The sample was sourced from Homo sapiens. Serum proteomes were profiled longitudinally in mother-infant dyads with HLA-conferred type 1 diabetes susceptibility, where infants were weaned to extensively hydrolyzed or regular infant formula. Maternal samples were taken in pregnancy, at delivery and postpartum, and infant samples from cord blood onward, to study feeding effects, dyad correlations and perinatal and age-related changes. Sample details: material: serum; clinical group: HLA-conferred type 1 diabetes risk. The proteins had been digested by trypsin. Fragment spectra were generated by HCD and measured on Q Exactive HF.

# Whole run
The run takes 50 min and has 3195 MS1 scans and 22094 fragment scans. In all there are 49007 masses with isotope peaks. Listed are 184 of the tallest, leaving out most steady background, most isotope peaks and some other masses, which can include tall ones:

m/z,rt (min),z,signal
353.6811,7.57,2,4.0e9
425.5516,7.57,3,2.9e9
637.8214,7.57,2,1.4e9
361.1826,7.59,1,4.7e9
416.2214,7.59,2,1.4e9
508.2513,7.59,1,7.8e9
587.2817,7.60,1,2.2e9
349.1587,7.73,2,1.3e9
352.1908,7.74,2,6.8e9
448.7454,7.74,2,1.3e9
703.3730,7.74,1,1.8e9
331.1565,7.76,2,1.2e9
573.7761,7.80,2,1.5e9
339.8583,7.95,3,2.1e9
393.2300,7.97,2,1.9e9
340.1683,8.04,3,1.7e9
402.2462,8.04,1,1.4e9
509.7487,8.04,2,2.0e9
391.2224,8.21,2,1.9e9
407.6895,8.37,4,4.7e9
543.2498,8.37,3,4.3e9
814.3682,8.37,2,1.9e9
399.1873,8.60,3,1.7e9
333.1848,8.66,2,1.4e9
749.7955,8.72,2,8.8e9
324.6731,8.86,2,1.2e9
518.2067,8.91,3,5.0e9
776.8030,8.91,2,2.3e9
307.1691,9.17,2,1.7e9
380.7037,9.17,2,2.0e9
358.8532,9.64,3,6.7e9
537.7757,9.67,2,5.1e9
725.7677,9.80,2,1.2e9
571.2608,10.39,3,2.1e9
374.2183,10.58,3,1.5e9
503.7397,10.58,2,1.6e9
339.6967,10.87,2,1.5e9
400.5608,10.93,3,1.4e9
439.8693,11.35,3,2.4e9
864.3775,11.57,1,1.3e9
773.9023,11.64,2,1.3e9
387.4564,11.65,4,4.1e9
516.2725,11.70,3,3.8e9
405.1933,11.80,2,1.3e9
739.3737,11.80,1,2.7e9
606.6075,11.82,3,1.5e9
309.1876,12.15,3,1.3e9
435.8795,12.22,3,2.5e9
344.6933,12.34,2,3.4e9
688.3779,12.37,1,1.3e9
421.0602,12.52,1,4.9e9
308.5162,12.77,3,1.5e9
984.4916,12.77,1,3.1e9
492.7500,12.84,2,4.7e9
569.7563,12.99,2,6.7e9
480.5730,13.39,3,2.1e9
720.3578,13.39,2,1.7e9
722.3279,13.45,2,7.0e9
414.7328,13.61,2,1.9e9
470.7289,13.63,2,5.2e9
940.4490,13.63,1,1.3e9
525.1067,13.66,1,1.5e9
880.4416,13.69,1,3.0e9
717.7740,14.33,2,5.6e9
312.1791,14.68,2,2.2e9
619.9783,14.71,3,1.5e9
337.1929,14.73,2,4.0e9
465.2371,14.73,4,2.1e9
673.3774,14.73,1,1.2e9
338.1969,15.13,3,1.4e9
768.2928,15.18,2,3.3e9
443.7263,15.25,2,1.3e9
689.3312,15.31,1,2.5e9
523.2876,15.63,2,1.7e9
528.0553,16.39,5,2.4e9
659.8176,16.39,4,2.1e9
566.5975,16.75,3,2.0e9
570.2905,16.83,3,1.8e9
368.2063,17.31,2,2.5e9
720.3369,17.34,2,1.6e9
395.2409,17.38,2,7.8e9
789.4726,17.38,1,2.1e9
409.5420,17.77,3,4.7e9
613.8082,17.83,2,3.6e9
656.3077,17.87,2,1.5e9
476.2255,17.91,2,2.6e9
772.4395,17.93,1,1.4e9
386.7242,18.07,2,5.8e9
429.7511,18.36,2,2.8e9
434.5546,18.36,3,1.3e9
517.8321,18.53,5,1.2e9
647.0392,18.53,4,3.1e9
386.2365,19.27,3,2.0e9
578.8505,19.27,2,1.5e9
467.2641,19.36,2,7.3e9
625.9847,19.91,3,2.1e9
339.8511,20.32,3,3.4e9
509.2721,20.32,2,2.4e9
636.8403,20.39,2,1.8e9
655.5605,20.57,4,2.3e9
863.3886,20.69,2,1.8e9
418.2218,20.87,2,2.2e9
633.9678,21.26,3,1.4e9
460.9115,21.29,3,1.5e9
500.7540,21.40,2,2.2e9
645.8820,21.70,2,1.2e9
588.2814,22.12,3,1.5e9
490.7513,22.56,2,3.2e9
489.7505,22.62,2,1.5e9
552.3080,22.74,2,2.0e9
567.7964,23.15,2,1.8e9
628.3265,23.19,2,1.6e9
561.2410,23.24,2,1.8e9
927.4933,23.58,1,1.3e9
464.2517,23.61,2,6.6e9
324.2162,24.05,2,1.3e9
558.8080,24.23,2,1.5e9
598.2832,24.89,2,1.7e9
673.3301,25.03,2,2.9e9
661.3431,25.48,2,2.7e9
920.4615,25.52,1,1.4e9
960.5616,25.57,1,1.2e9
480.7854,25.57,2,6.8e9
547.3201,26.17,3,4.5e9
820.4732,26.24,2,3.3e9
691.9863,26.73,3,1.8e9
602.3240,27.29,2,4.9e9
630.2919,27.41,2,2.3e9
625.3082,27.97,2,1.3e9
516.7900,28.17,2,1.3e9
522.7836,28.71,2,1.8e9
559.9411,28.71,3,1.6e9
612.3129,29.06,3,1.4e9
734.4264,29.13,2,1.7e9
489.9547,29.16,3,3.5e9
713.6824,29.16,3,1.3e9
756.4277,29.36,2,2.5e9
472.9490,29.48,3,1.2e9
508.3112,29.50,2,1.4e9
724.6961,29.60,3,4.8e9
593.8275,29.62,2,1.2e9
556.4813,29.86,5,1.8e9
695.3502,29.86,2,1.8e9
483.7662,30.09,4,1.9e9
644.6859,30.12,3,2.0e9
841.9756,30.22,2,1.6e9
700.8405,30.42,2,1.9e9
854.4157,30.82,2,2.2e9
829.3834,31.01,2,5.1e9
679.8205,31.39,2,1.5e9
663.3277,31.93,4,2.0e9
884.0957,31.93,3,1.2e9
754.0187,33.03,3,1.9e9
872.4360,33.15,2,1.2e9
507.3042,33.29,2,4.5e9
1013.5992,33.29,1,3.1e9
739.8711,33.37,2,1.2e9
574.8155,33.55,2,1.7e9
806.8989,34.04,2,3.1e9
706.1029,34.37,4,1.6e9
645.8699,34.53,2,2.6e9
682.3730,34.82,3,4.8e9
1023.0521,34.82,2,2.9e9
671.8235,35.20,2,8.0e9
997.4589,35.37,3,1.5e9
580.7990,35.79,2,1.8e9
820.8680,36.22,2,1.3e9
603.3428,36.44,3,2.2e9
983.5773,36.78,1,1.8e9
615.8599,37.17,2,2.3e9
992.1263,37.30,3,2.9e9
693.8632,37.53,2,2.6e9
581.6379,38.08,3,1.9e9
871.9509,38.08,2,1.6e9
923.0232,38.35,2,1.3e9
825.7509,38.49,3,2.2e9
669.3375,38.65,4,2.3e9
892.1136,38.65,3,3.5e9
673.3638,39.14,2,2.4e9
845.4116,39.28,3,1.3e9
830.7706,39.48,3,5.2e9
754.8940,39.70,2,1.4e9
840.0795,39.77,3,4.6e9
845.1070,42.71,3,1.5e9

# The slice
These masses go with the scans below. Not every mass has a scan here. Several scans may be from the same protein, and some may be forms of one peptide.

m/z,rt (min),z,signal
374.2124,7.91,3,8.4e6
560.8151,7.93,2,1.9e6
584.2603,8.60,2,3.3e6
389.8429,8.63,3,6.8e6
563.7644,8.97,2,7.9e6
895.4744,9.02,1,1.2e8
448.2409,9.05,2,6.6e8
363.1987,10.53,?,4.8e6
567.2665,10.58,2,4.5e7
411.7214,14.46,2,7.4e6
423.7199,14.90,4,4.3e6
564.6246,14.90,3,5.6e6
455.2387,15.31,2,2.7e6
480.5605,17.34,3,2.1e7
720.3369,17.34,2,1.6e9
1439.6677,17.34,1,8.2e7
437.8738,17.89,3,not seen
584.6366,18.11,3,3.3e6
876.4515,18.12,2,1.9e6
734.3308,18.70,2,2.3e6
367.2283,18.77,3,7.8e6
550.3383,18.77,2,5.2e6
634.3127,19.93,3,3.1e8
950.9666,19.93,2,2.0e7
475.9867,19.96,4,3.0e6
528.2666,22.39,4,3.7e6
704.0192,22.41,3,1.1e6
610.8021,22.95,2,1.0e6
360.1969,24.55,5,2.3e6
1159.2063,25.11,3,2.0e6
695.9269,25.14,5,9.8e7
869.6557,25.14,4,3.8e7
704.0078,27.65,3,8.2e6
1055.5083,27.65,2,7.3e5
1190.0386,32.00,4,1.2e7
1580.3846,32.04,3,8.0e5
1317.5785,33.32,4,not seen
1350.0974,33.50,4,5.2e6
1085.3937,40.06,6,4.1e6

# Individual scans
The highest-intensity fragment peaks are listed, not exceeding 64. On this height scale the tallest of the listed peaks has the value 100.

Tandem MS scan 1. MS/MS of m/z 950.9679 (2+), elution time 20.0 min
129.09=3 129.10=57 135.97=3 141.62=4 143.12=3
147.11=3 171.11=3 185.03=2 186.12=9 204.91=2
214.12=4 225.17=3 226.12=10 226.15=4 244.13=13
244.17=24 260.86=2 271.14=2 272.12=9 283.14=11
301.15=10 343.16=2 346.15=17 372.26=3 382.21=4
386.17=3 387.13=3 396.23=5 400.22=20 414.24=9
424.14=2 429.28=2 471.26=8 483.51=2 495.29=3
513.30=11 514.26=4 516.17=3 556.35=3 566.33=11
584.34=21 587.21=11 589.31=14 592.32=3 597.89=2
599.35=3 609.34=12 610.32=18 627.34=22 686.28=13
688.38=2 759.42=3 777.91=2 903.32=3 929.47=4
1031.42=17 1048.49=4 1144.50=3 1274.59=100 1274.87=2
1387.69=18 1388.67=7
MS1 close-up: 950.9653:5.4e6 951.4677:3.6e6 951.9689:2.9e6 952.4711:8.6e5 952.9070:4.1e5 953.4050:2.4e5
Fragment ions: {"y11": 1274.59, "y1-H2O": 129.10, "y2": 244.17, "b6": 627.34, "internal VGDK": 400.22, "b6-NH3": 610.32, "y12": 1387.69, "internal C[+57.0215]GK": 346.15, "y5": 589.31, "internal DK": 244.13, "b6-H2O": 609.34, "internal PEC[+57.0215]EA": 587.21, "internal GDK": 301.15, "internal VGD": 272.12, "a2": 186.12, "internal GDKL": 414.24, "b2": 214.12, "y9": 1048.49, "y2-H2O": 226.15, "b5": 514.26, "y3": 372.26, "internal PEC[+57.0215]E": 516.17, "y7": 759.42, "a6": 599.35, "y1": 147.11, "internal AV-CO": 143.12, "b4": 386.17, "internal PEC[+57.0215]": 387.13, "internal AV": 171.11, "b3": 271.14, "y4": 429.28, "y6": 688.38}
Likeliest peptide: [+43.0058]-AVGDKLPEC[+57.0215]EAVC[+57.0215]GKPK
Estimated probability: 0.85
Not ruled out: another sequence or form - 0.15
From: Haptoglobin (HP, P00738) (or a close relative)

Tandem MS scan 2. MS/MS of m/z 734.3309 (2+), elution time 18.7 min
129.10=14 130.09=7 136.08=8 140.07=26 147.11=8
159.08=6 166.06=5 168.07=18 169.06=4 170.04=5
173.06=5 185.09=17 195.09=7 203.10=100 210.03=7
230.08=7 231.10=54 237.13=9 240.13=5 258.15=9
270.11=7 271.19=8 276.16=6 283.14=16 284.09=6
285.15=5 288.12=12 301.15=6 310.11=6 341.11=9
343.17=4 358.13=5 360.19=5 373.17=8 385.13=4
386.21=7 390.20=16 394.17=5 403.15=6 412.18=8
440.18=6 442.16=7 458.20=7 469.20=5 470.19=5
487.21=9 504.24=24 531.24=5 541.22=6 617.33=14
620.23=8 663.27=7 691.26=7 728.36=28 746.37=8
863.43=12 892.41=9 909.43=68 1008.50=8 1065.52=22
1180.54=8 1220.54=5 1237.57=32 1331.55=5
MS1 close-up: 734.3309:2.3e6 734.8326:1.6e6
Fragment ions: {"a2": 203.10, "y7": 909.43, "b2": 231.10, "y11": 1237.57, "y6-H2O": 728.36, "y4": 504.24, "y9": 1065.52, "y3": 390.20, "y1-H2O": 129.10, "y5": 617.33, "b3": 288.12, "y2-H2O": 258.15, "y4-NH3": 487.21, "y1": 147.11, "immonium Y": 136.08, "y6": 746.37, "y3-NH3": 373.17, "y8": 1008.50, "y10": 1180.54, "y1-NH3": 130.09, "internal GDG": 230.08, "b5-H2O": 442.16, "b3-H2O": 270.11, "b6-H2O": 541.22, "b4": 403.15, "y2": 276.16, "internal GD": 173.06, "internal NNE": 358.13, "y11-NH3": 1220.54, "b4-H2O": 385.13}
Likeliest peptide: TEGDGVYT[+27.9949]LNNEK
Estimated probability: 0.90
From: Haptoglobin (HP, P00738)

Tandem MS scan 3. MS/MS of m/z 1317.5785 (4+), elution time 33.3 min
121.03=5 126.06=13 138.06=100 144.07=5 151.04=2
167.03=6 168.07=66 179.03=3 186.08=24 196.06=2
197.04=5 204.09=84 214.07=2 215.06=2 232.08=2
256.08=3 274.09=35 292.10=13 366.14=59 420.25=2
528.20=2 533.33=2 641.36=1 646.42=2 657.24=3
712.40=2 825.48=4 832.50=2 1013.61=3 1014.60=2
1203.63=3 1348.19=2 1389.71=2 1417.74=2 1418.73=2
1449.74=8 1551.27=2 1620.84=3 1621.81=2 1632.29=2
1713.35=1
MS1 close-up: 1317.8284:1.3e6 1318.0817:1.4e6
Fragment ions: {"ox HexNAc fragment": 138.06, "ox HexNAc": 204.09, "ox HexNAc-2H2O": 168.07, "ox HexHexNAc": 366.14, "ox NeuAc-H2O": 274.09, "ox HexNAc-H2O": 186.08, "ox NeuAc": 292.10, "Y1²⁺": 1449.74, "ox HexNAc fragment": 144.07, "ox HexHexNAcNeuAc": 657.24, "y10": 1203.63, "ox Hex2HexNAc": 528.20, "y4": 420.25, "y5": 533.33, "y6": 646.42, "Y2²⁺": 1551.27, "Y0²⁺": 1348.19, "Y3²⁺": 1632.29, "y7": 832.50, "Y4²⁺": 1713.35}
Likeliest peptide: M[+15.9949]VSHHN[+2569.9046]LTTGATLINEQWLLTTAK isolated at M+2
Estimated probability: 0.90
From: Haptoglobin (HP, P00738) (or a close relative)

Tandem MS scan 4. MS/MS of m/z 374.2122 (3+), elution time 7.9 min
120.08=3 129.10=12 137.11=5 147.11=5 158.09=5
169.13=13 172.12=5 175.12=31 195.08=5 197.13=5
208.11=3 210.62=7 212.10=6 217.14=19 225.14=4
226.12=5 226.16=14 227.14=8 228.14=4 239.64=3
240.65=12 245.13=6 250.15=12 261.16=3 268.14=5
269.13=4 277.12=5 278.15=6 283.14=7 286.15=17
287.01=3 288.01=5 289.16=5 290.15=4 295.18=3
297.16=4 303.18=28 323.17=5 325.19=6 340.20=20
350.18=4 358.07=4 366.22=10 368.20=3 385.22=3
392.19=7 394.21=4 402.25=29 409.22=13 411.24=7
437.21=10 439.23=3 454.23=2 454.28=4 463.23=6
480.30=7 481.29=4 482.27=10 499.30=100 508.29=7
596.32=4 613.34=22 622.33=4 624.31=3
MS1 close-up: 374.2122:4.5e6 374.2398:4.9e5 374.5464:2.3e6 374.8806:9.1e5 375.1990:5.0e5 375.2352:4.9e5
Fragment ions: {"y4": 499.30, "y1": 175.12, "y3": 402.25, "y2": 303.18, "y5": 613.34, "b3": 340.20, "y2-NH3": 286.15, "b2": 226.16, "internal PV-CO": 169.13, "y4²⁺": 250.15, "y4-NH3": 482.27, "internal NPA": 283.14, "a5": 480.30, "b4-NH3²⁺": 210.62, "internal KNPA": 411.24, "b5": 508.29, "internal PVQ": 325.19, "internal NP": 212.10, "internal PV": 197.13, "y1-NH3": 158.09, "b3-NH3": 323.17, "b6": 622.33, "y5-NH3": 596.32, "internal VQ": 228.14, "y3-NH3": 385.22, "internal NPVQ": 439.23}
Likeliest peptide: PKNPANPVQR
Estimated probability: 0.99
From: Haptoglobin (HP, P00738) (or a close relative)

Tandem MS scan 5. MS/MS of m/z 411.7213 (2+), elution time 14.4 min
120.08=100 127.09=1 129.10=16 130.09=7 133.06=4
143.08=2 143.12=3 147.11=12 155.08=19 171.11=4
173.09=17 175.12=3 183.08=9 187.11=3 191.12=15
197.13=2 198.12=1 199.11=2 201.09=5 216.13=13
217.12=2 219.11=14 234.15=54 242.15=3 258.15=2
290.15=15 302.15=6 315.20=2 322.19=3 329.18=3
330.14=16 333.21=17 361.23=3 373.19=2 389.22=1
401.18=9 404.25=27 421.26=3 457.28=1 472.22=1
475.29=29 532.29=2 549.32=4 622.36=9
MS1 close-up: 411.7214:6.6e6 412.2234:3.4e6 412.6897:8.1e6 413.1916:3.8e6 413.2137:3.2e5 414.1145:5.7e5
Fragment ions: {"immonium F": 120.08, "y2": 234.15, "y5": 475.29, "y4": 404.25, "a2": 173.09, "y3": 333.21, "b3-H2O": 330.14, "y1-H2O": 129.10, "internal AF-CO": 191.12, "internal AFA": 290.15, "internal AF": 219.11, "y2-H2O": 216.13, "y1": 147.11, "b2-H2O": 183.08, "y6": 622.36, "b4-H2O": 401.18, "y1-NH3": 130.09, "b2": 201.09, "internal AV": 171.11, "internal AV-CO": 143.12, "internal AAV": 242.15, "internal AAVS": 329.18, "internal VS": 187.11, "internal AA": 143.08, "internal AVS": 258.15, "y2-NH3": 217.12, "y3-H2O": 315.20, "y5-H2O": 457.28, "b5-H2O": 472.22, "internal FAAV": 389.22}
Likeliest peptide: EAFAAVSK
Estimated probability: 0.99
From: Carboxypeptidase B2 (CPB2, Q96IY4)

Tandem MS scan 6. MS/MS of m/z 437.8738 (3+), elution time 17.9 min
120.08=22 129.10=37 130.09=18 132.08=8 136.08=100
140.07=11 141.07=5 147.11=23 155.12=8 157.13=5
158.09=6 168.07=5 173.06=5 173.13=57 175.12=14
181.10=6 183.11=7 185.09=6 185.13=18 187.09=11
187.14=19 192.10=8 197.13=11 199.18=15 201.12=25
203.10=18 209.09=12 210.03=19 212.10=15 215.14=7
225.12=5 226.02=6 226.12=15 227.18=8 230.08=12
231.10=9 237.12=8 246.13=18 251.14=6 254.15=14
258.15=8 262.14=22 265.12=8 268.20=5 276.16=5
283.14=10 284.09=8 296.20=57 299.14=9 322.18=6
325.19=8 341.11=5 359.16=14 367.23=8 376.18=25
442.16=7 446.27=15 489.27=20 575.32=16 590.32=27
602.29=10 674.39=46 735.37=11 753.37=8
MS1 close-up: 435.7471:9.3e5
Fragment ions: {"immonium Y": 136.08, "y1-H2O": 129.10, "y5": 590.32, "y3": 376.18, "y1": 147.11, "y2": 262.14, "y4": 489.27, "y1-NH3": 130.09, "a2": 203.10, "y3-NH3": 359.16, "internal GDG": 230.08, "y6-H2O": 735.37, "b2": 231.10, "y6": 753.37, "b5-H2O": 442.16}
Likeliest peptide: TEGDGVYTLNDK
Estimated probability: 0.99
From: Haptoglobin (HP, P00738) (or a close relative)

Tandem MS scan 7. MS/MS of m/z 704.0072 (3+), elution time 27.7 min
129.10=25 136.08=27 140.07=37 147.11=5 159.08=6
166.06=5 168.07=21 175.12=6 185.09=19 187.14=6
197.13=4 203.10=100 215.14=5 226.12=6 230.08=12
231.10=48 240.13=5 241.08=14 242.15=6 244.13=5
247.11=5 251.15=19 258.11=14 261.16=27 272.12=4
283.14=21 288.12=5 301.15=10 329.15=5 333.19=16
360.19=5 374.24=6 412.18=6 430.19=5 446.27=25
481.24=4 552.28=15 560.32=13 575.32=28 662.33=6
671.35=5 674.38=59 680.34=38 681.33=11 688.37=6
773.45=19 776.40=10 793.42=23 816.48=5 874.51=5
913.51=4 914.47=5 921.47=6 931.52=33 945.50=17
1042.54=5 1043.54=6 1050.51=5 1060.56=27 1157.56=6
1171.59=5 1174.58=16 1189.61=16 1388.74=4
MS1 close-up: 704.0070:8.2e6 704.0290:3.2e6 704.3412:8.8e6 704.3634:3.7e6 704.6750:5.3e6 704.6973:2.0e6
Relative to scan 2, the neutral mass is about 642.35 Da heavier. Recurring here: that scan's b2, b3 and y1. Moved by the same mass: that scan's y6 to 1388.74 (y11 here).
Fragment ions: {"a2": 203.10, "b2": 231.10, "y8": 1060.56, "y2": 261.16, "immonium Y": 136.08, "y1-H2O": 129.10, "y7": 945.50, "y9": 1174.58, "y4": 560.32, "internal GDG": 230.08, "y12²⁺": 776.40, "y5": 688.37, "y8-H2O isotope": 1043.54, "y3": 374.24, "y9-NH3": 1157.56, "b3": 288.12, "y1": 147.11, "y6": 816.48, "y2-NH3": 244.13, "y5-NH3": 671.35, "y8-H2O": 1042.54, "internal GDGV": 329.15, "y11": 1388.74, "internal DGV": 272.12}
Likeliest peptide: TEGDGVYTLNN[+0.9840]EKQWINK
Estimated probability: 0.90
Not ruled out: TEGDGVYTLN[+0.9840]NEKQWINK - 0.05
Same sequence; the site is what is uncertain.
From: Haptoglobin (HP, P00738)

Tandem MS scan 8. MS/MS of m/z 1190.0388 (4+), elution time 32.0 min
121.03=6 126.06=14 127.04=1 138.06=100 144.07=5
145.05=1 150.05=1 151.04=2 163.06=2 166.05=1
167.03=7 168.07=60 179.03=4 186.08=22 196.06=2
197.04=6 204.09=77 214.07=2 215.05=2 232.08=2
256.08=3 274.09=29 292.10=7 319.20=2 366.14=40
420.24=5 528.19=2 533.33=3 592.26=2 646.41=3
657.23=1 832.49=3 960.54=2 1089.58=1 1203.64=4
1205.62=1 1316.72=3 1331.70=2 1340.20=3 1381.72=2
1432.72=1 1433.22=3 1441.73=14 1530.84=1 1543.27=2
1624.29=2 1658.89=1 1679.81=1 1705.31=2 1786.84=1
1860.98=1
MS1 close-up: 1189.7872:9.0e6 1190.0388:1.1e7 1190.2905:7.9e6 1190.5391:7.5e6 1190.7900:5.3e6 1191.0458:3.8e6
Fragment ions: {"ox HexNAc fragment": 138.06, "ox HexNAc": 204.09, "ox HexNAc-2H2O": 168.07, "ox HexHexNAc": 366.14, "ox NeuAc-H2O": 274.09, "ox HexNAc-H2O": 186.08, "Y1²⁺": 1441.73, "ox NeuAc": 292.10, "ox HexNAc fragment": 144.07, "y4": 420.24, "y10": 1203.64, "Y0²⁺": 1340.20, "y5": 533.33, "y6": 646.41, "y11": 1316.72, "y7": 832.49, "Y2²⁺": 1543.27, "Y3²⁺": 1624.29, "b5": 592.26, "ox Hex2HexNAc": 528.19, "y8": 960.54, "Y4²⁺": 1705.31, "y3": 319.20, "y13": 1530.84, "y17": 1860.98, "y15": 1658.89, "y9": 1089.58, "ox HexHexNAcNeuAc": 657.23}
Likeliest peptide: MVSHHN[+2075.7299]LTTGATLINEQWLLTTAK isolated at M+2
Estimated probability: 0.90
From: Haptoglobin (HP, P00738) (or a close relative)

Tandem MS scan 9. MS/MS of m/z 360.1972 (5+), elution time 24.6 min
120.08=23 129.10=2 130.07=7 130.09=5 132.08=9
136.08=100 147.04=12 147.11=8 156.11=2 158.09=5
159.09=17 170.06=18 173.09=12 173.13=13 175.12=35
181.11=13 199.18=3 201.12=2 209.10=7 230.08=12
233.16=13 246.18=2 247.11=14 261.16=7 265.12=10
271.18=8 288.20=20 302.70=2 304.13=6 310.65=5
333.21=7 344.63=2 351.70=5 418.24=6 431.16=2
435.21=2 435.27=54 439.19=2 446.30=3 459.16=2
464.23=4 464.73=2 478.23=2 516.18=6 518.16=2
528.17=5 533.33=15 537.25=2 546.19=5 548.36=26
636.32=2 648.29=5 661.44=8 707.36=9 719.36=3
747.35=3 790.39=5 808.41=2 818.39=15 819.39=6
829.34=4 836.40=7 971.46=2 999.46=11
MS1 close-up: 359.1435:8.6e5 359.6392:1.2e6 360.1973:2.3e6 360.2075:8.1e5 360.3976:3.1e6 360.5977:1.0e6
Fragment ions: {"immonium Y": 136.08, "y3": 435.27, "y1": 175.12, "y4": 548.36, "immonium F": 120.08, "y2": 288.20, "internal LF-CO": 233.16, "internal AH-CO": 181.11, "b9": 999.46, "a2": 265.12, "y5": 661.44, "y2-NH3": 271.18, "internal LF": 261.16, "internal AH": 209.10, "y3-NH3": 418.24, "y1-NH3": 158.09, "a9": 971.46}
Likeliest peptide: YEGGREHVAHLLFLR
Estimated probability: 0.99
From: Alpha-1-acid glycoprotein 2 (ORM2, P19652)

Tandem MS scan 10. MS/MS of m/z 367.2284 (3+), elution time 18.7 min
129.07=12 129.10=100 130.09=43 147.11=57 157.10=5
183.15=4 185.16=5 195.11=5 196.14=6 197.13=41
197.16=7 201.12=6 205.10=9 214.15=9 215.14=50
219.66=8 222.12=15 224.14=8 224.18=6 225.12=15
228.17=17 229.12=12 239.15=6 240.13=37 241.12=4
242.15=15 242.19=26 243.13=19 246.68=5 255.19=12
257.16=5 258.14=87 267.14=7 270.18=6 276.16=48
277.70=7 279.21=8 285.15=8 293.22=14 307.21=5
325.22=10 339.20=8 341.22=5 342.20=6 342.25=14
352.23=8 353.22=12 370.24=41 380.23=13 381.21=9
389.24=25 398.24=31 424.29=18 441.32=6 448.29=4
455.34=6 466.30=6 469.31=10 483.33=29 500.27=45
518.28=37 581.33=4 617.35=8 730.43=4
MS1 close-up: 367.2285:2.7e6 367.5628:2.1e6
Fragment ions: {"y1-H2O": 129.10, "y2-H2O": 258.14, "y1": 147.11, "y2": 276.16, "y1-NH3": 130.09, "y3": 389.24, "b2": 228.17, "b4": 469.31, "a4": 441.32, "internal VLQ": 341.22, "b5-NH3": 581.33}
Likeliest peptide: KVLQEILEK
Estimated probability: 0.95
From: YEATS domain-containing protein 2 (YEATS2, Q9ULM3)

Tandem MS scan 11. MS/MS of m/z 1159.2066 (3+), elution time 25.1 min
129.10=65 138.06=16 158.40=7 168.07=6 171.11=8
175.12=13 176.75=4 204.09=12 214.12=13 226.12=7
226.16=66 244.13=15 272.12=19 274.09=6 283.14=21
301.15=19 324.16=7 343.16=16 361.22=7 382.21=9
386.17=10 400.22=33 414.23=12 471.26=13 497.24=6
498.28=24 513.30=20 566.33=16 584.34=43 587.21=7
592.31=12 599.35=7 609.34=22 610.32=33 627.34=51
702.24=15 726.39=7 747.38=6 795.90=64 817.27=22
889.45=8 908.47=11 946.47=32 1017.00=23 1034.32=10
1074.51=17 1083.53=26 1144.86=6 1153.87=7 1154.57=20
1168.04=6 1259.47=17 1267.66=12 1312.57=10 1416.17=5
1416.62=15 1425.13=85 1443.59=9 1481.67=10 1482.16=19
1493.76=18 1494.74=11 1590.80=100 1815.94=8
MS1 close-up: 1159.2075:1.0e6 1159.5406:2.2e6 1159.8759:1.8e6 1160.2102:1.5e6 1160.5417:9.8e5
Fragment ions: {"y14": 1590.80, "b26²⁺": 1425.13, "internal PK": 226.16, "y14²⁺": 795.90, "b6": 627.34, "internal VGDK": 400.22, "b6-NH3": 610.32, "y8": 946.47, "y9": 1083.53, "y4": 498.28, "y18²⁺": 1017.00, "b6-H2O": 609.34, "y10": 1154.57, "y26²⁺ isotope": 1482.16, "internal VGD": 272.12, "internal GDK": 301.15, "y13": 1493.76, "y19²⁺": 1074.51, "internal DK": 244.13, "b26-NH3²⁺": 1416.62, "internal PEC[+57.0215]EAD": 702.24, "y1": 175.12, "b2": 214.12, "internal GDKL": 414.23, "y11": 1267.66, "y16²⁺": 908.47, "b4": 386.17, "y26²⁺": 1481.67, "b13": 1443.59, "y16": 1815.94, "y7": 889.45, "a6": 599.35, "y6": 726.39, "internal PPE": 324.16, "y3": 361.22, "internal PEC[+57.0215]EA": 587.21, "b5-NH3": 497.24, "y13²⁺": 747.38, "b26-H2O²⁺": 1416.17}
Likeliest peptide: [+43.0058]-AVGDKLPEC[+57.0215]EADDGC[+57.0215]PKPPEIAHGYVEHSVR
Estimated probability: 0.85
Not ruled out: another sequence or form - 0.15
From: Haptoglobin (HP, P00738)

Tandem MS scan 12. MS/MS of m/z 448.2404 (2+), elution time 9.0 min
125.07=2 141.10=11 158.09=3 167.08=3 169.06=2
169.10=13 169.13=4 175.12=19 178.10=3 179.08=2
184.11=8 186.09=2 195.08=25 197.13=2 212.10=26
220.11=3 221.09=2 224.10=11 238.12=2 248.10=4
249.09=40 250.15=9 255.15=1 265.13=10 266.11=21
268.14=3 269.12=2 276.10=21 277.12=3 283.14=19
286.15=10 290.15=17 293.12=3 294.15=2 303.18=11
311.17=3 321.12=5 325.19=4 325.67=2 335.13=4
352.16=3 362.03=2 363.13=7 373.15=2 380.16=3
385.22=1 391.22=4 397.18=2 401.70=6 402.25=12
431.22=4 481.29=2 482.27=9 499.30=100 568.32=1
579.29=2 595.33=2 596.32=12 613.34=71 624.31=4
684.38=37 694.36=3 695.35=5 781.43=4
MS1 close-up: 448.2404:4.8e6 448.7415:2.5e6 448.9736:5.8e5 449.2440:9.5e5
Compared with scan 4, this peptide measures about 225.15 Da lighter. Recurring here: scan 4's y1, y2, y3, y4, y4²⁺ and y5. Moved by the same mass: scan 4's b5 to 283.14 (b3 here), b6 to 397.18 (b4 here).
Fragment ions: {"y4": 499.30, "y5": 613.34, "y6": 684.38, "b2": 212.10, "b2-NH3": 195.08, "b3-NH3": 266.11, "y1": 175.12, "b3": 283.14, "internal PA": 169.10, "y5-NH3": 596.32, "y3": 402.25, "internal PA-CO": 141.10, "y2": 303.18, "b3-H2O": 265.13, "y2-NH3": 286.15, "y4-NH3": 482.27, "y4²⁺": 250.15, "a2": 184.11, "y7": 781.43, "internal PVQ": 325.19, "y7²⁺": 391.22, "internal PV-CO": 169.13, "internal NPV": 311.17, "b4-NH3": 380.16, "y1-NH3": 158.09, "internal PV": 197.13, "internal AN": 186.09, "b4": 397.18, "y4-H2O": 481.29, "a3": 255.15, "y3-NH3": 385.22}
Likeliest peptide: NPANPVQR
Estimated probability: 0.99
From: Haptoglobin (HP, P00738) (or a close relative)

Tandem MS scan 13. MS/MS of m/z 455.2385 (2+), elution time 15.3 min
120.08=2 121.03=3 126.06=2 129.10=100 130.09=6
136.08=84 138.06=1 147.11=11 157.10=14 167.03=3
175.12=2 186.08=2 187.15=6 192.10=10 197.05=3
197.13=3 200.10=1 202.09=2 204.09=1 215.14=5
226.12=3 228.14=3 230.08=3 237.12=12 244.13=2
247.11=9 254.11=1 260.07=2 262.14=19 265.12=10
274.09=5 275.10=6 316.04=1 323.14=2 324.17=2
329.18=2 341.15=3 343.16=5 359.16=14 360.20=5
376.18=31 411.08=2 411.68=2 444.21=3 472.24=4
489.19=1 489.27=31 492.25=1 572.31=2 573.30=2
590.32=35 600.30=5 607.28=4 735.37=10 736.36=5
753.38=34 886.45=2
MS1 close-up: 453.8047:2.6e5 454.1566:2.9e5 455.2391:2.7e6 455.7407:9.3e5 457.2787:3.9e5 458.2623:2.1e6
Against scan 6, this peptide measures about 402.14 Da lighter. The peaks in common include that scan's y1, y2, y3, y4, y5 and y6.
Fragment ions: {"a2": 129.10, "immonium Y": 136.08, "y5": 590.32, "y6": 753.38, "y4": 489.27, "y3": 376.18, "y2": 262.14, "b2": 157.10, "y3-NH3": 359.16, "internal YT-CO": 237.12, "y1": 147.11, "internal YT": 265.12, "y6-H2O": 735.37, "internal YT-H2O": 247.11, "y1-NH3": 130.09, "internal TL-CO": 187.15, "internal TL": 215.14, "internal LND": 343.16, "y4-NH3": 472.24, "internal ND": 230.08, "internal TLND": 444.21, "internal LN": 228.14, "internal TL-H2O": 197.13, "y5-H2O": 572.31, "y2-H2O": 244.13, "internal TLN": 329.18, "internal YTLN": 492.25}
Likeliest peptide: GVYTLNDK
Estimated probability: 0.99
From: Haptoglobin (HP, P00738) (or a close relative)

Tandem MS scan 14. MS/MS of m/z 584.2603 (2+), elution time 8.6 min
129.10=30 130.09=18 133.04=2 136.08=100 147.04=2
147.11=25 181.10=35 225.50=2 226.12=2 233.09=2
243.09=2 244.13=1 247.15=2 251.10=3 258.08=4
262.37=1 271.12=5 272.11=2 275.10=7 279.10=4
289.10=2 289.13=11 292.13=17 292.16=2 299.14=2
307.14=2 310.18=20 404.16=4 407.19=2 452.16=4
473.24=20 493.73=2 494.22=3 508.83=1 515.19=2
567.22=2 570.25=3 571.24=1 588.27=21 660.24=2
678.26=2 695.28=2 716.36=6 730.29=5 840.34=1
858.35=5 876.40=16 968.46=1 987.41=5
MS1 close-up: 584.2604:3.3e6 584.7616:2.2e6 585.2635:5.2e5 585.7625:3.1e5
Fragment ions: {"immonium Y": 136.08, "y1-H2O": 129.10, "y1": 147.11, "y4": 588.27, "y3": 473.24, "y2": 310.18, "y1-NH3": 130.09, "b2": 292.13, "y6": 876.40, "internal C[+57.0215]K": 289.13, "b2-NH3": 275.10, "y5": 716.36, "y7-NH3": 987.41, "b6": 858.35, "internal C[+57.0215]KN[+0.9840]": 404.16, "internal N[+0.9840]Y": 279.10, "b3": 452.16, "y7-NH3²⁺": 494.22, "y4-H2O": 570.25, "internal N[+0.9840]Y-CO": 251.10, "internal C[+57.0215]KN[+0.9840]Y": 567.22, "y2-H2O": 292.16, "b5": 695.28, "b5-NH3": 678.26, "immonium C(cam)": 133.04, "internal KN[+0.9840]Y": 407.19, "b6-H2O": 840.34, "internal KN[+0.9840]": 244.13, "y4-NH3": 571.24}
Likeliest peptide: YQC[+57.0215]KN[+0.9840]YYK
Estimated probability: 0.99
From: Haptoglobin (HP, P00738)

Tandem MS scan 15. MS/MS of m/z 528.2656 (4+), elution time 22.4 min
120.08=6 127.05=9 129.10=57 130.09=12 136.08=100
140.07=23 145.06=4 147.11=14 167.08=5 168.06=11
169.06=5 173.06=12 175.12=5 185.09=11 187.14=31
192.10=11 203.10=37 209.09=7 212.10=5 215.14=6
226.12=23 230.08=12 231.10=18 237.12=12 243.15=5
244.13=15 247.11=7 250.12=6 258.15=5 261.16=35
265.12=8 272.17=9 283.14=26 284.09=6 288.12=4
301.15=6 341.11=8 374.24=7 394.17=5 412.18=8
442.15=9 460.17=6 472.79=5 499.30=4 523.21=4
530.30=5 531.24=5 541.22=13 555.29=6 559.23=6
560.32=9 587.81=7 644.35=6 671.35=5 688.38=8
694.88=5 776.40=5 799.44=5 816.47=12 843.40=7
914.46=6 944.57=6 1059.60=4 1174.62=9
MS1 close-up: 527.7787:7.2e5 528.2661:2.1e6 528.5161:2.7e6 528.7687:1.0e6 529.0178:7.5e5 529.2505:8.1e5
Against scan 6, this peptide measures about 798.43 Da heavier. The peaks in common include that scan's b2 and y1. Moved by the same mass: scan 6's y3 to 1174.62 (y9 here).
Fragment ions: {"immonium Y": 136.08, "y1-H2O": 129.10, "a2": 203.10, "y2": 261.16, "internal TL-CO": 187.14, "b2": 231.10, "y2-NH3": 244.13, "y1": 147.11, "b6-H2O": 541.22, "internal GDG": 230.08, "internal GD": 173.06, "internal YT-CO": 237.12, "y6": 816.47, "y1-NH3": 130.09, "b5-H2O": 442.15, "y9": 1174.62, "y4": 560.32, "internal YT": 265.12, "y5": 688.38, "y3": 374.24, "y9²⁺": 587.81, "internal YT-H2O": 247.11, "y7": 944.57, "internal TL": 215.14, "b5": 460.17, "b6": 559.23, "y10²⁺": 644.35, "y5-NH3": 671.35, "y7²⁺": 472.79, "y11²⁺": 694.88, "y6-NH3": 799.44, "a6": 531.24, "y12²⁺": 776.40, "y8²⁺": 530.30, "y2-H2O": 243.15, "internal GD-CO": 145.06, "b3": 288.12, "y8": 1059.60}
Likeliest peptide: TEGDGVYTLN[+0.9840]DKKQWINK
Estimated probability: 0.99
From: Haptoglobin (HP, P00738) (or a close relative)

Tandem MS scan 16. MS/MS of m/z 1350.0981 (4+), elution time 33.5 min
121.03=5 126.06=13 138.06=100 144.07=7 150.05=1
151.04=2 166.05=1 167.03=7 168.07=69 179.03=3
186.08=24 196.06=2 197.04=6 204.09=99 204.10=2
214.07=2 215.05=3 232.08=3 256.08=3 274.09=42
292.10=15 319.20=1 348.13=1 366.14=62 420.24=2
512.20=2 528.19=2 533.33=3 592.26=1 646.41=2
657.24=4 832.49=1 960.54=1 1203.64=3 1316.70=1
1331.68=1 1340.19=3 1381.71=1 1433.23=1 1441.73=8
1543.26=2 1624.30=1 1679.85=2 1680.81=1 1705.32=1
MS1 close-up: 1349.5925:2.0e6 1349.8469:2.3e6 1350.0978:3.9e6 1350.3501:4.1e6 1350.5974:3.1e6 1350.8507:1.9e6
Fragment ions: {"ox HexNAc fragment": 138.06, "ox HexNAc": 204.09, "ox HexNAc-2H2O": 168.07, "ox HexHexNAc": 366.14, "ox NeuAc-H2O": 274.09, "ox HexNAc-H2O": 186.08, "ox NeuAc": 292.10, "Y1²⁺": 1441.73, "ox HexNAc fragment": 144.07, "ox HexHexNAcNeuAc": 657.24, "y10": 1203.64, "Y0²⁺": 1340.19, "y5": 533.33, "y4": 420.24, "ox Hex2HexNAc": 528.19, "y6": 646.41, "Y2²⁺": 1543.26, "ox HexHexNAcFuc": 512.20, "Y4²⁺": 1705.32, "Y3²⁺": 1624.30, "y11": 1316.70, "y7": 832.49, "y8": 960.54, "b5": 592.26, "y3": 319.20}
Likeliest peptide: MVSHHN[+2715.9626]LTTGATLINEQWLLTTAK isolated at M+2
Estimated probability: 0.90
From: Haptoglobin (HP, P00738) (or a close relative)

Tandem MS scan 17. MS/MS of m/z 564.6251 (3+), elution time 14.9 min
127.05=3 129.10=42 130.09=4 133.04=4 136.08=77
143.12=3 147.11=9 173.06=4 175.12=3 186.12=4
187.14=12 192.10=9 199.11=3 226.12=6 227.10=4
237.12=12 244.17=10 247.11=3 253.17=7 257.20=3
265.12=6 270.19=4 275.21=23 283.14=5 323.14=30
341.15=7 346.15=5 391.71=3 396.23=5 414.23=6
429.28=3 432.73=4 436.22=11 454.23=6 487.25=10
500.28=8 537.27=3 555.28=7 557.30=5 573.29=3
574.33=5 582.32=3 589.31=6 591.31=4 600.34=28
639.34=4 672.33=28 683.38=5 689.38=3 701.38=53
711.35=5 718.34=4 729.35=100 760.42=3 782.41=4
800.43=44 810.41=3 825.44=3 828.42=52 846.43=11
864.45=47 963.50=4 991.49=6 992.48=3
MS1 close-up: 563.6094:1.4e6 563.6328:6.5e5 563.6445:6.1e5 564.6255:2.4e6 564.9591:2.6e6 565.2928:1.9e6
Fragment ions: {"b7": 729.35, "immonium Y": 136.08, "y6": 701.38, "b8": 828.42, "y7": 864.45, "a8": 800.43, "y1-H2O": 129.10, "y5": 600.34, "b6": 672.33, "y2": 275.21, "internal YT-CO": 237.12, "y7-H2O": 846.43, "y4": 487.25, "y1": 147.11, "b4": 500.28, "b2-NH3": 253.17, "internal N[-17.0265]DK": 341.15, "internal YT": 265.12, "b9": 991.49, "internal LN[-17.0265]DK": 454.23, "y6-H2O": 683.38, "b5": 557.30, "a9": 963.50, "y1-NH3": 130.09, "b2": 270.19, "y7²⁺": 432.73, "b3²⁺": 186.12, "internal GD": 173.06, "y5-H2O": 582.32, "internal YT-H2O": 247.11, "y2-H2O": 257.20, "b8-H2O": 810.41}
Likeliest peptide: LRTEGDGVYTLN[-17.0265]DKK
Estimated probability: 0.70
Not ruled out: another sequence or form - 0.30
From: Haptoglobin (HP, P00738) (or a close relative), if the peptide is right

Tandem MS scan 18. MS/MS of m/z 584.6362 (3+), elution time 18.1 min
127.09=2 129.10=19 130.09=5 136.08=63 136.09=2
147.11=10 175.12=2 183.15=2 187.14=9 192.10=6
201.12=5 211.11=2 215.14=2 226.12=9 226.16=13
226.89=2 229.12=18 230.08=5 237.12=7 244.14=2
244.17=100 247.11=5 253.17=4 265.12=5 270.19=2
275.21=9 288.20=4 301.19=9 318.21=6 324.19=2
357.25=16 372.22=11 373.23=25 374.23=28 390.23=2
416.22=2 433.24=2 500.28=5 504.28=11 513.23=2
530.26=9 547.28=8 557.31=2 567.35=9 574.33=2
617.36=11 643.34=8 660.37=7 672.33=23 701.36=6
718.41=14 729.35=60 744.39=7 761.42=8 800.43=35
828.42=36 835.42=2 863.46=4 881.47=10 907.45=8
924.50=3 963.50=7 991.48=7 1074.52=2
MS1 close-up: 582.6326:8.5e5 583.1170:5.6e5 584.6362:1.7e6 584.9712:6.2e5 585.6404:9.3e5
Fragment ions: {"immonium Y": 136.08, "b7": 729.35, "b8": 828.42, "a8": 800.43, "b6": 672.33, "y1-H2O": 129.10, "y1": 147.11, "y2-NH3": 301.19, "internal TL-CO": 187.14, "y4-NH3": 530.26, "y4": 547.28, "y6": 761.42, "y7-NH3": 907.45, "y5-NH3": 643.34, "y5": 660.37, "y6-NH3": 744.39, "a9": 963.50, "internal YT-CO": 237.12, "b9": 991.48, "a7": 701.36, "y2": 318.21, "y1-NH3": 130.09, "internal YT-H2O": 247.11, "internal YT": 265.12, "b4": 500.28, "b2-NH3": 253.17, "b2": 270.19, "internal TL": 215.14, "b5": 557.31, "b10-H2O": 1074.52, "y3-NH3": 416.22, "y3": 433.24, "b2-NH3²⁺": 127.09}
Likeliest peptide: LRTEGDGVYTLNDK[+43.0058]K
Estimated probability: 0.90
From: Haptoglobin (HP, P00738) (or a close relative)

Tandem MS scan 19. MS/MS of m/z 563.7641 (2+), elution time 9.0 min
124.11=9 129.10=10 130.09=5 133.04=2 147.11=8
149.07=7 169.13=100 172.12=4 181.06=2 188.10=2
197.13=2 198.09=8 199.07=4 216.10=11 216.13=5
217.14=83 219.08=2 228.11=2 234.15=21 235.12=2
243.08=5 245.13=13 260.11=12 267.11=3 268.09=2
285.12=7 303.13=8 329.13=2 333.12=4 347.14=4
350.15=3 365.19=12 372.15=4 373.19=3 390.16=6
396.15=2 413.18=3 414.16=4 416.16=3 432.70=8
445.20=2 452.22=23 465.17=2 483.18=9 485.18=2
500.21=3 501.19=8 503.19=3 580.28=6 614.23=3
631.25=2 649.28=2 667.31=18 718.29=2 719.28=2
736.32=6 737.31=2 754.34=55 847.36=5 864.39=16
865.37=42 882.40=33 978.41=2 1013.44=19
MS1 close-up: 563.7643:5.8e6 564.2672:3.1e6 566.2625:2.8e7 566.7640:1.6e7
Fragment ions: {"a2": 217.14, "y7": 754.34, "y8-NH3": 865.37, "y8": 882.40, "y4": 452.22, "y2": 234.15, "y9": 1013.44, "y6": 667.31, "y8-H2O": 864.39, "b2": 245.13, "internal MQ": 260.11, "y3": 365.19, "internal QS": 216.10, "y1-H2O": 129.10, "y1": 147.11, "internal QSS": 303.13, "y8-H2O²⁺": 432.70, "internal QS-H2O": 198.09, "internal QSS-H2O": 285.12, "y5": 580.28, "internal SSQS": 390.16, "y2-H2O": 216.13, "y1-NH3": 130.09, "internal MQS": 347.14, "b3": 373.19, "internal SM": 219.08, "internal MQS-H2O": 329.13, "y7-NH3": 737.31, "internal QS-CO": 188.10}
Likeliest peptide: IMQSSQSMSK
Estimated probability: 0.99
From: Attractin (ATRN, O75882)

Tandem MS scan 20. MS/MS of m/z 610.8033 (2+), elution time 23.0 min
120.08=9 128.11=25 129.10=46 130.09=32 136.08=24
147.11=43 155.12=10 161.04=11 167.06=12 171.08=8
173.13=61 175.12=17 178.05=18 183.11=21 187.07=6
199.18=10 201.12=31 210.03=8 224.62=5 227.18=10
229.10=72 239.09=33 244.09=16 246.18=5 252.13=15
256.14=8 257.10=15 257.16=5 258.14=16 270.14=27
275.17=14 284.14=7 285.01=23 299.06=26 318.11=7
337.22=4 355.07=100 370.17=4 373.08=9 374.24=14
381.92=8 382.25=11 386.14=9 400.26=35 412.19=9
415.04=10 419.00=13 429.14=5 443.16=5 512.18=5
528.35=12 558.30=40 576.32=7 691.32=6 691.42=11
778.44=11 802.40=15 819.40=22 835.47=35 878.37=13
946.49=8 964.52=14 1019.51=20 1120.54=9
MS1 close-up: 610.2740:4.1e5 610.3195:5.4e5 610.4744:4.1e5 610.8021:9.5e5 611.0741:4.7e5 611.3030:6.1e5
Fragment ions: {"a2": 229.10, "y1-H2O": 129.10, "y1": 147.11, "y4": 400.26, "y8": 835.47, "y1-NH3": 130.09, "immonium Y": 136.08, "b2": 257.10, "y9": 964.52, "b8": 878.37, "y5": 528.35, "y6": 691.42, "y4-H2O": 382.25, "y7": 778.44, "b3": 386.14, "y9-H2O": 946.49, "b4": 443.16, "y2": 246.18, "b5-H2O": 512.18}
Likeliest peptide: C[+39.9949]IEGSYKGPVK
Estimated probability: 0.75
Not ruled out: another sequence or form - 0.25
From: Attractin (ATRN, O75882), if the peptide is right

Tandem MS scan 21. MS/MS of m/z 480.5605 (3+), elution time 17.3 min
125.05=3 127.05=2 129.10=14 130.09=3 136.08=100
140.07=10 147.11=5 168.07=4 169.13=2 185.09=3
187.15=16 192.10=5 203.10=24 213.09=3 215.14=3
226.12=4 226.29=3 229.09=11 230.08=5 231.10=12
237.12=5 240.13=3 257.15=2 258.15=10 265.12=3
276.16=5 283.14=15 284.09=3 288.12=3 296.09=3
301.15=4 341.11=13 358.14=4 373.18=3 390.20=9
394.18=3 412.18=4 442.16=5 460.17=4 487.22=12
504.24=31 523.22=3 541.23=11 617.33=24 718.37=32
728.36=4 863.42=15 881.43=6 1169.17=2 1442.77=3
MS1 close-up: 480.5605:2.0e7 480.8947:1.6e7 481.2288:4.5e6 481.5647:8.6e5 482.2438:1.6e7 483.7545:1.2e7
Compared with scan 2, this peptide measures about 27.99 Da lighter. Recurring here: that scan's b2, b3, y1, y2, y3, y4 and y5. Moved by the same mass: that scan's y6 to 718.37, y7 to 881.43.
Fragment ions: {"immonium Y": 136.08, "y6": 718.37, "y4": 504.24, "a2": 203.10, "y5": 617.33, "internal TL-CO": 187.15, "y7-H2O": 863.42, "y1-H2O": 129.10, "b2": 231.10, "y4-NH3": 487.22, "b6-H2O": 541.23, "internal NN": 229.09, "y2-H2O": 258.15, "y3": 390.20, "y7": 881.43, "y1": 147.11, "internal GDG": 230.08, "b5-H2O": 442.16, "y2": 276.16, "internal NNE": 358.14, "b5": 460.17, "b2-H2O": 213.09, "y1-NH3": 130.09, "b3": 288.12, "y3-NH3": 373.18, "internal TL": 215.14}
Likeliest peptide: TEGDGVYTLNNEK
Estimated probability: 0.99
From: Haptoglobin (HP, P00738)

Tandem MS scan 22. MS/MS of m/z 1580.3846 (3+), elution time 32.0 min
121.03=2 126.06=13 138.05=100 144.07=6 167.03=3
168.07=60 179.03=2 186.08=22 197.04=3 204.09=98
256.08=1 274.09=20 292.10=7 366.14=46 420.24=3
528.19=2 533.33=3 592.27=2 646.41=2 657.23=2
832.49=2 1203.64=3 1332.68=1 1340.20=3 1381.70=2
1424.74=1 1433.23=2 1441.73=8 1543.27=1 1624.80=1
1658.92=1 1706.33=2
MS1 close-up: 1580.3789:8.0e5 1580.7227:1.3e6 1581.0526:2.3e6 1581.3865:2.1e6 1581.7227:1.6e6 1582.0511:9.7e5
Fragment ions: {"ox HexNAc fragment": 138.05, "ox HexNAc": 204.09, "ox HexNAc-2H2O": 168.07, "ox HexHexNAc": 366.14, "ox HexNAc-H2O": 186.08, "ox NeuAc-H2O": 274.09, "Y1²⁺": 1441.73, "ox NeuAc": 292.10, "ox HexNAc fragment": 144.07, "Y0²⁺": 1340.20, "y4": 420.24, "y10": 1203.64, "y5": 533.33, "b5": 592.27, "y6": 646.41, "ox HexHexNAcNeuAc": 657.23, "y7": 832.49, "ox Hex2HexNAc": 528.19, "y15": 1658.92, "Y2²⁺": 1543.27}
Likeliest peptide: MVSHHNLTTGATLINEQWLLTTAK, glycosylated (about 2060 Da of glycan, composition uncertain)
Estimated probability: 0.90
From: Haptoglobin (HP, P00738) (or a close relative)

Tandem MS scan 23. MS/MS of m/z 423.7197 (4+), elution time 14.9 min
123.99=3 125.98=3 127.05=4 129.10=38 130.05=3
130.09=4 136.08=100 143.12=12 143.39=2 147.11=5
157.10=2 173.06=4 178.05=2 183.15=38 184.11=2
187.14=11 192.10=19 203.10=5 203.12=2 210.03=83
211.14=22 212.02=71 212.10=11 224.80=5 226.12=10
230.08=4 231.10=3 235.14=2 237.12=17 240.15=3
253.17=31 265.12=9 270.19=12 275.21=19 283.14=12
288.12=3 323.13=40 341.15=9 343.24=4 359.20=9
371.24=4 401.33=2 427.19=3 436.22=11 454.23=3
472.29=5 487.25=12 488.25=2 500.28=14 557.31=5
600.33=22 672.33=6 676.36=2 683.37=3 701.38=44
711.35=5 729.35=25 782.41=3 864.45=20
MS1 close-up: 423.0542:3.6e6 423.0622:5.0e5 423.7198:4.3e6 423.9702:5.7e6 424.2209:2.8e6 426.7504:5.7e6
Compared with scan 18, the neutral mass is about 60.04 Da lighter. Recurring here: that scan's b2, b4, b5, b6, b7 and y1. Moved by the same mass: scan 18's y4 to 487.25, y5 to 600.33, y6 to 701.38.
Fragment ions: {"immonium Y": 136.08, "y6": 701.38, "y1-H2O": 129.10, "b2-NH3": 253.17, "b7": 729.35, "y5": 600.33, "y7": 864.45, "y2": 275.21, "internal YT-CO": 237.12, "b4": 500.28, "y4": 487.25, "b2": 270.19, "internal N[-17.0265]DK": 341.15, "internal YT": 265.12, "b6": 672.33, "y1": 147.11, "b5": 557.31, "internal TE-CO": 203.10, "y1-NH3": 130.09, "internal GD": 173.06, "internal GDG": 230.08, "a3": 343.24, "b3": 371.24, "internal TEG": 288.12, "y6-H2O": 683.37, "internal TE": 231.10, "internal LN[-17.0265]DK": 454.23, "internal GV": 157.10}
Likeliest peptide: LRTEGDGVYTLN[-17.0265]DKK
Estimated probability: 0.75
Not ruled out: another sequence or form - 0.25
From: Haptoglobin (HP, P00738) (or a close relative), if the peptide is right

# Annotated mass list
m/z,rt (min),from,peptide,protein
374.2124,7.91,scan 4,PKNPANPVQR,HP (or a close relative)
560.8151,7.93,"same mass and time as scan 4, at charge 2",PKNPANPVQR,HP (or a close relative)
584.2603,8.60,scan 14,YQC[+57.0215]KN[+0.9840]YYK,HP
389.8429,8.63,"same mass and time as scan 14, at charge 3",YQC[+57.0215]KN[+0.9840]YYK,HP
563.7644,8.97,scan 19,IMQSSQSMSK,ATRN
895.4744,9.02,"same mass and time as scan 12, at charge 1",NPANPVQR,HP (or a close relative)
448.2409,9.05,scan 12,NPANPVQR,HP (or a close relative)
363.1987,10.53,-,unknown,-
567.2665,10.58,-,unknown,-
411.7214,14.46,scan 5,EAFAAVSK,CPB2
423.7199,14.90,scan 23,LRTEGDGVYTLN[-17.0265]DKK (uncertain),"HP (or a close relative), if the peptide is right"
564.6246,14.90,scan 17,LRTEGDGVYTLN[-17.0265]DKK (uncertain),"HP (or a close relative), if the peptide is right"
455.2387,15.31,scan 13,GVYTLNDK,HP (or a close relative)
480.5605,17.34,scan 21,TEGDGVYTLNNEK,HP
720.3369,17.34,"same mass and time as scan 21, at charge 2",TEGDGVYTLNNEK,HP
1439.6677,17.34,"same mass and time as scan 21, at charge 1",TEGDGVYTLNNEK,HP
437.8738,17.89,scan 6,TEGDGVYTLNDK,HP (or a close relative)
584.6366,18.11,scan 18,LRTEGDGVYTLNDK[+43.0058]K,HP (or a close relative)
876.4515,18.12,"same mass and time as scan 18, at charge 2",LRTEGDGVYTLNDK[+43.0058]K,HP (or a close relative)
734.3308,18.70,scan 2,TEGDGVYT[+27.9949]LNNEK,HP
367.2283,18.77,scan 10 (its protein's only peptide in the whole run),KVLQEILEK,YEATS2 (rests on one peptide)
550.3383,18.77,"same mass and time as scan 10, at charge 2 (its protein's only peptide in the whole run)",KVLQEILEK,YEATS2 (rests on one peptide)
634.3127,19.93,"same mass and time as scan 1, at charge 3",[+43.0058]-AVGDKLPEC[+57.0215]EAVC[+57.0215]GKPK,HP (or a close relative)
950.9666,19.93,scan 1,[+43.0058]-AVGDKLPEC[+57.0215]EAVC[+57.0215]GKPK,HP (or a close relative)
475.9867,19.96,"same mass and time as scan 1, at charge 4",[+43.0058]-AVGDKLPEC[+57.0215]EAVC[+57.0215]GKPK,HP (or a close relative)
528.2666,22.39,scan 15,TEGDGVYTLN[+0.9840]DKKQWINK,HP (or a close relative)
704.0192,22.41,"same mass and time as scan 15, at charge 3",TEGDGVYTLN[+0.9840]DKKQWINK,HP (or a close relative)
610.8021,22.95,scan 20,C[+39.9949]IEGSYKGPVK (uncertain),"ATRN, if the peptide is right"
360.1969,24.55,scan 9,YEGGREHVAHLLFLR,ORM2
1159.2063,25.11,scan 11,[+43.0058]-AVGDKLPEC[+57.0215]EADDGC[+57.0215]PKPPEIAHGYVEHSVR,HP
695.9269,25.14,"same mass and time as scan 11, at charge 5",[+43.0058]-AVGDKLPEC[+57.0215]EADDGC[+57.0215]PKPPEIAHGYVEHSVR,HP
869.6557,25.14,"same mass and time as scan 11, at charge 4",[+43.0058]-AVGDKLPEC[+57.0215]EADDGC[+57.0215]PKPPEIAHGYVEHSVR,HP
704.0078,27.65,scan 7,TEGDGVYTLNN[+0.9840]EKQWINK (site uncertain),HP
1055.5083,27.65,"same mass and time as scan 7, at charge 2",TEGDGVYTLNN[+0.9840]EKQWINK (site uncertain),HP
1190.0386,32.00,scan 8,MVSHHN[+2075.7299]LTTGATLINEQWLLTTAK isolated at M+2,HP (or a close relative)
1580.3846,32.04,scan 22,MVSHHNLTTGATLINEQWLLTTAK carrying about 2060 Da of N-glycan of unsettled composition,HP (or a close relative)
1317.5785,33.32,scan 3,M[+15.9949]VSHHN[+2569.9046]LTTGATLINEQWLLTTAK isolated at M+2,HP (or a close relative)
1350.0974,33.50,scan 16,MVSHHN[+2715.9626]LTTGATLINEQWLLTTAK isolated at M+2,HP (or a close relative)
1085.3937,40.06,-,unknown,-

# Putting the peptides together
- Scans 1, 2, 3, 4, 6, 7, 8, 11, 12, 13, 14, 15, 16, 18, 21 and 22: 12 peptides of Haptoglobin (HP, P00738). These scans cover residues 50-108, 119-161 and 179-202 of its 406 residues. 8 of the peptides could also come from a close relative. Scans 17 and 23 may belong here too.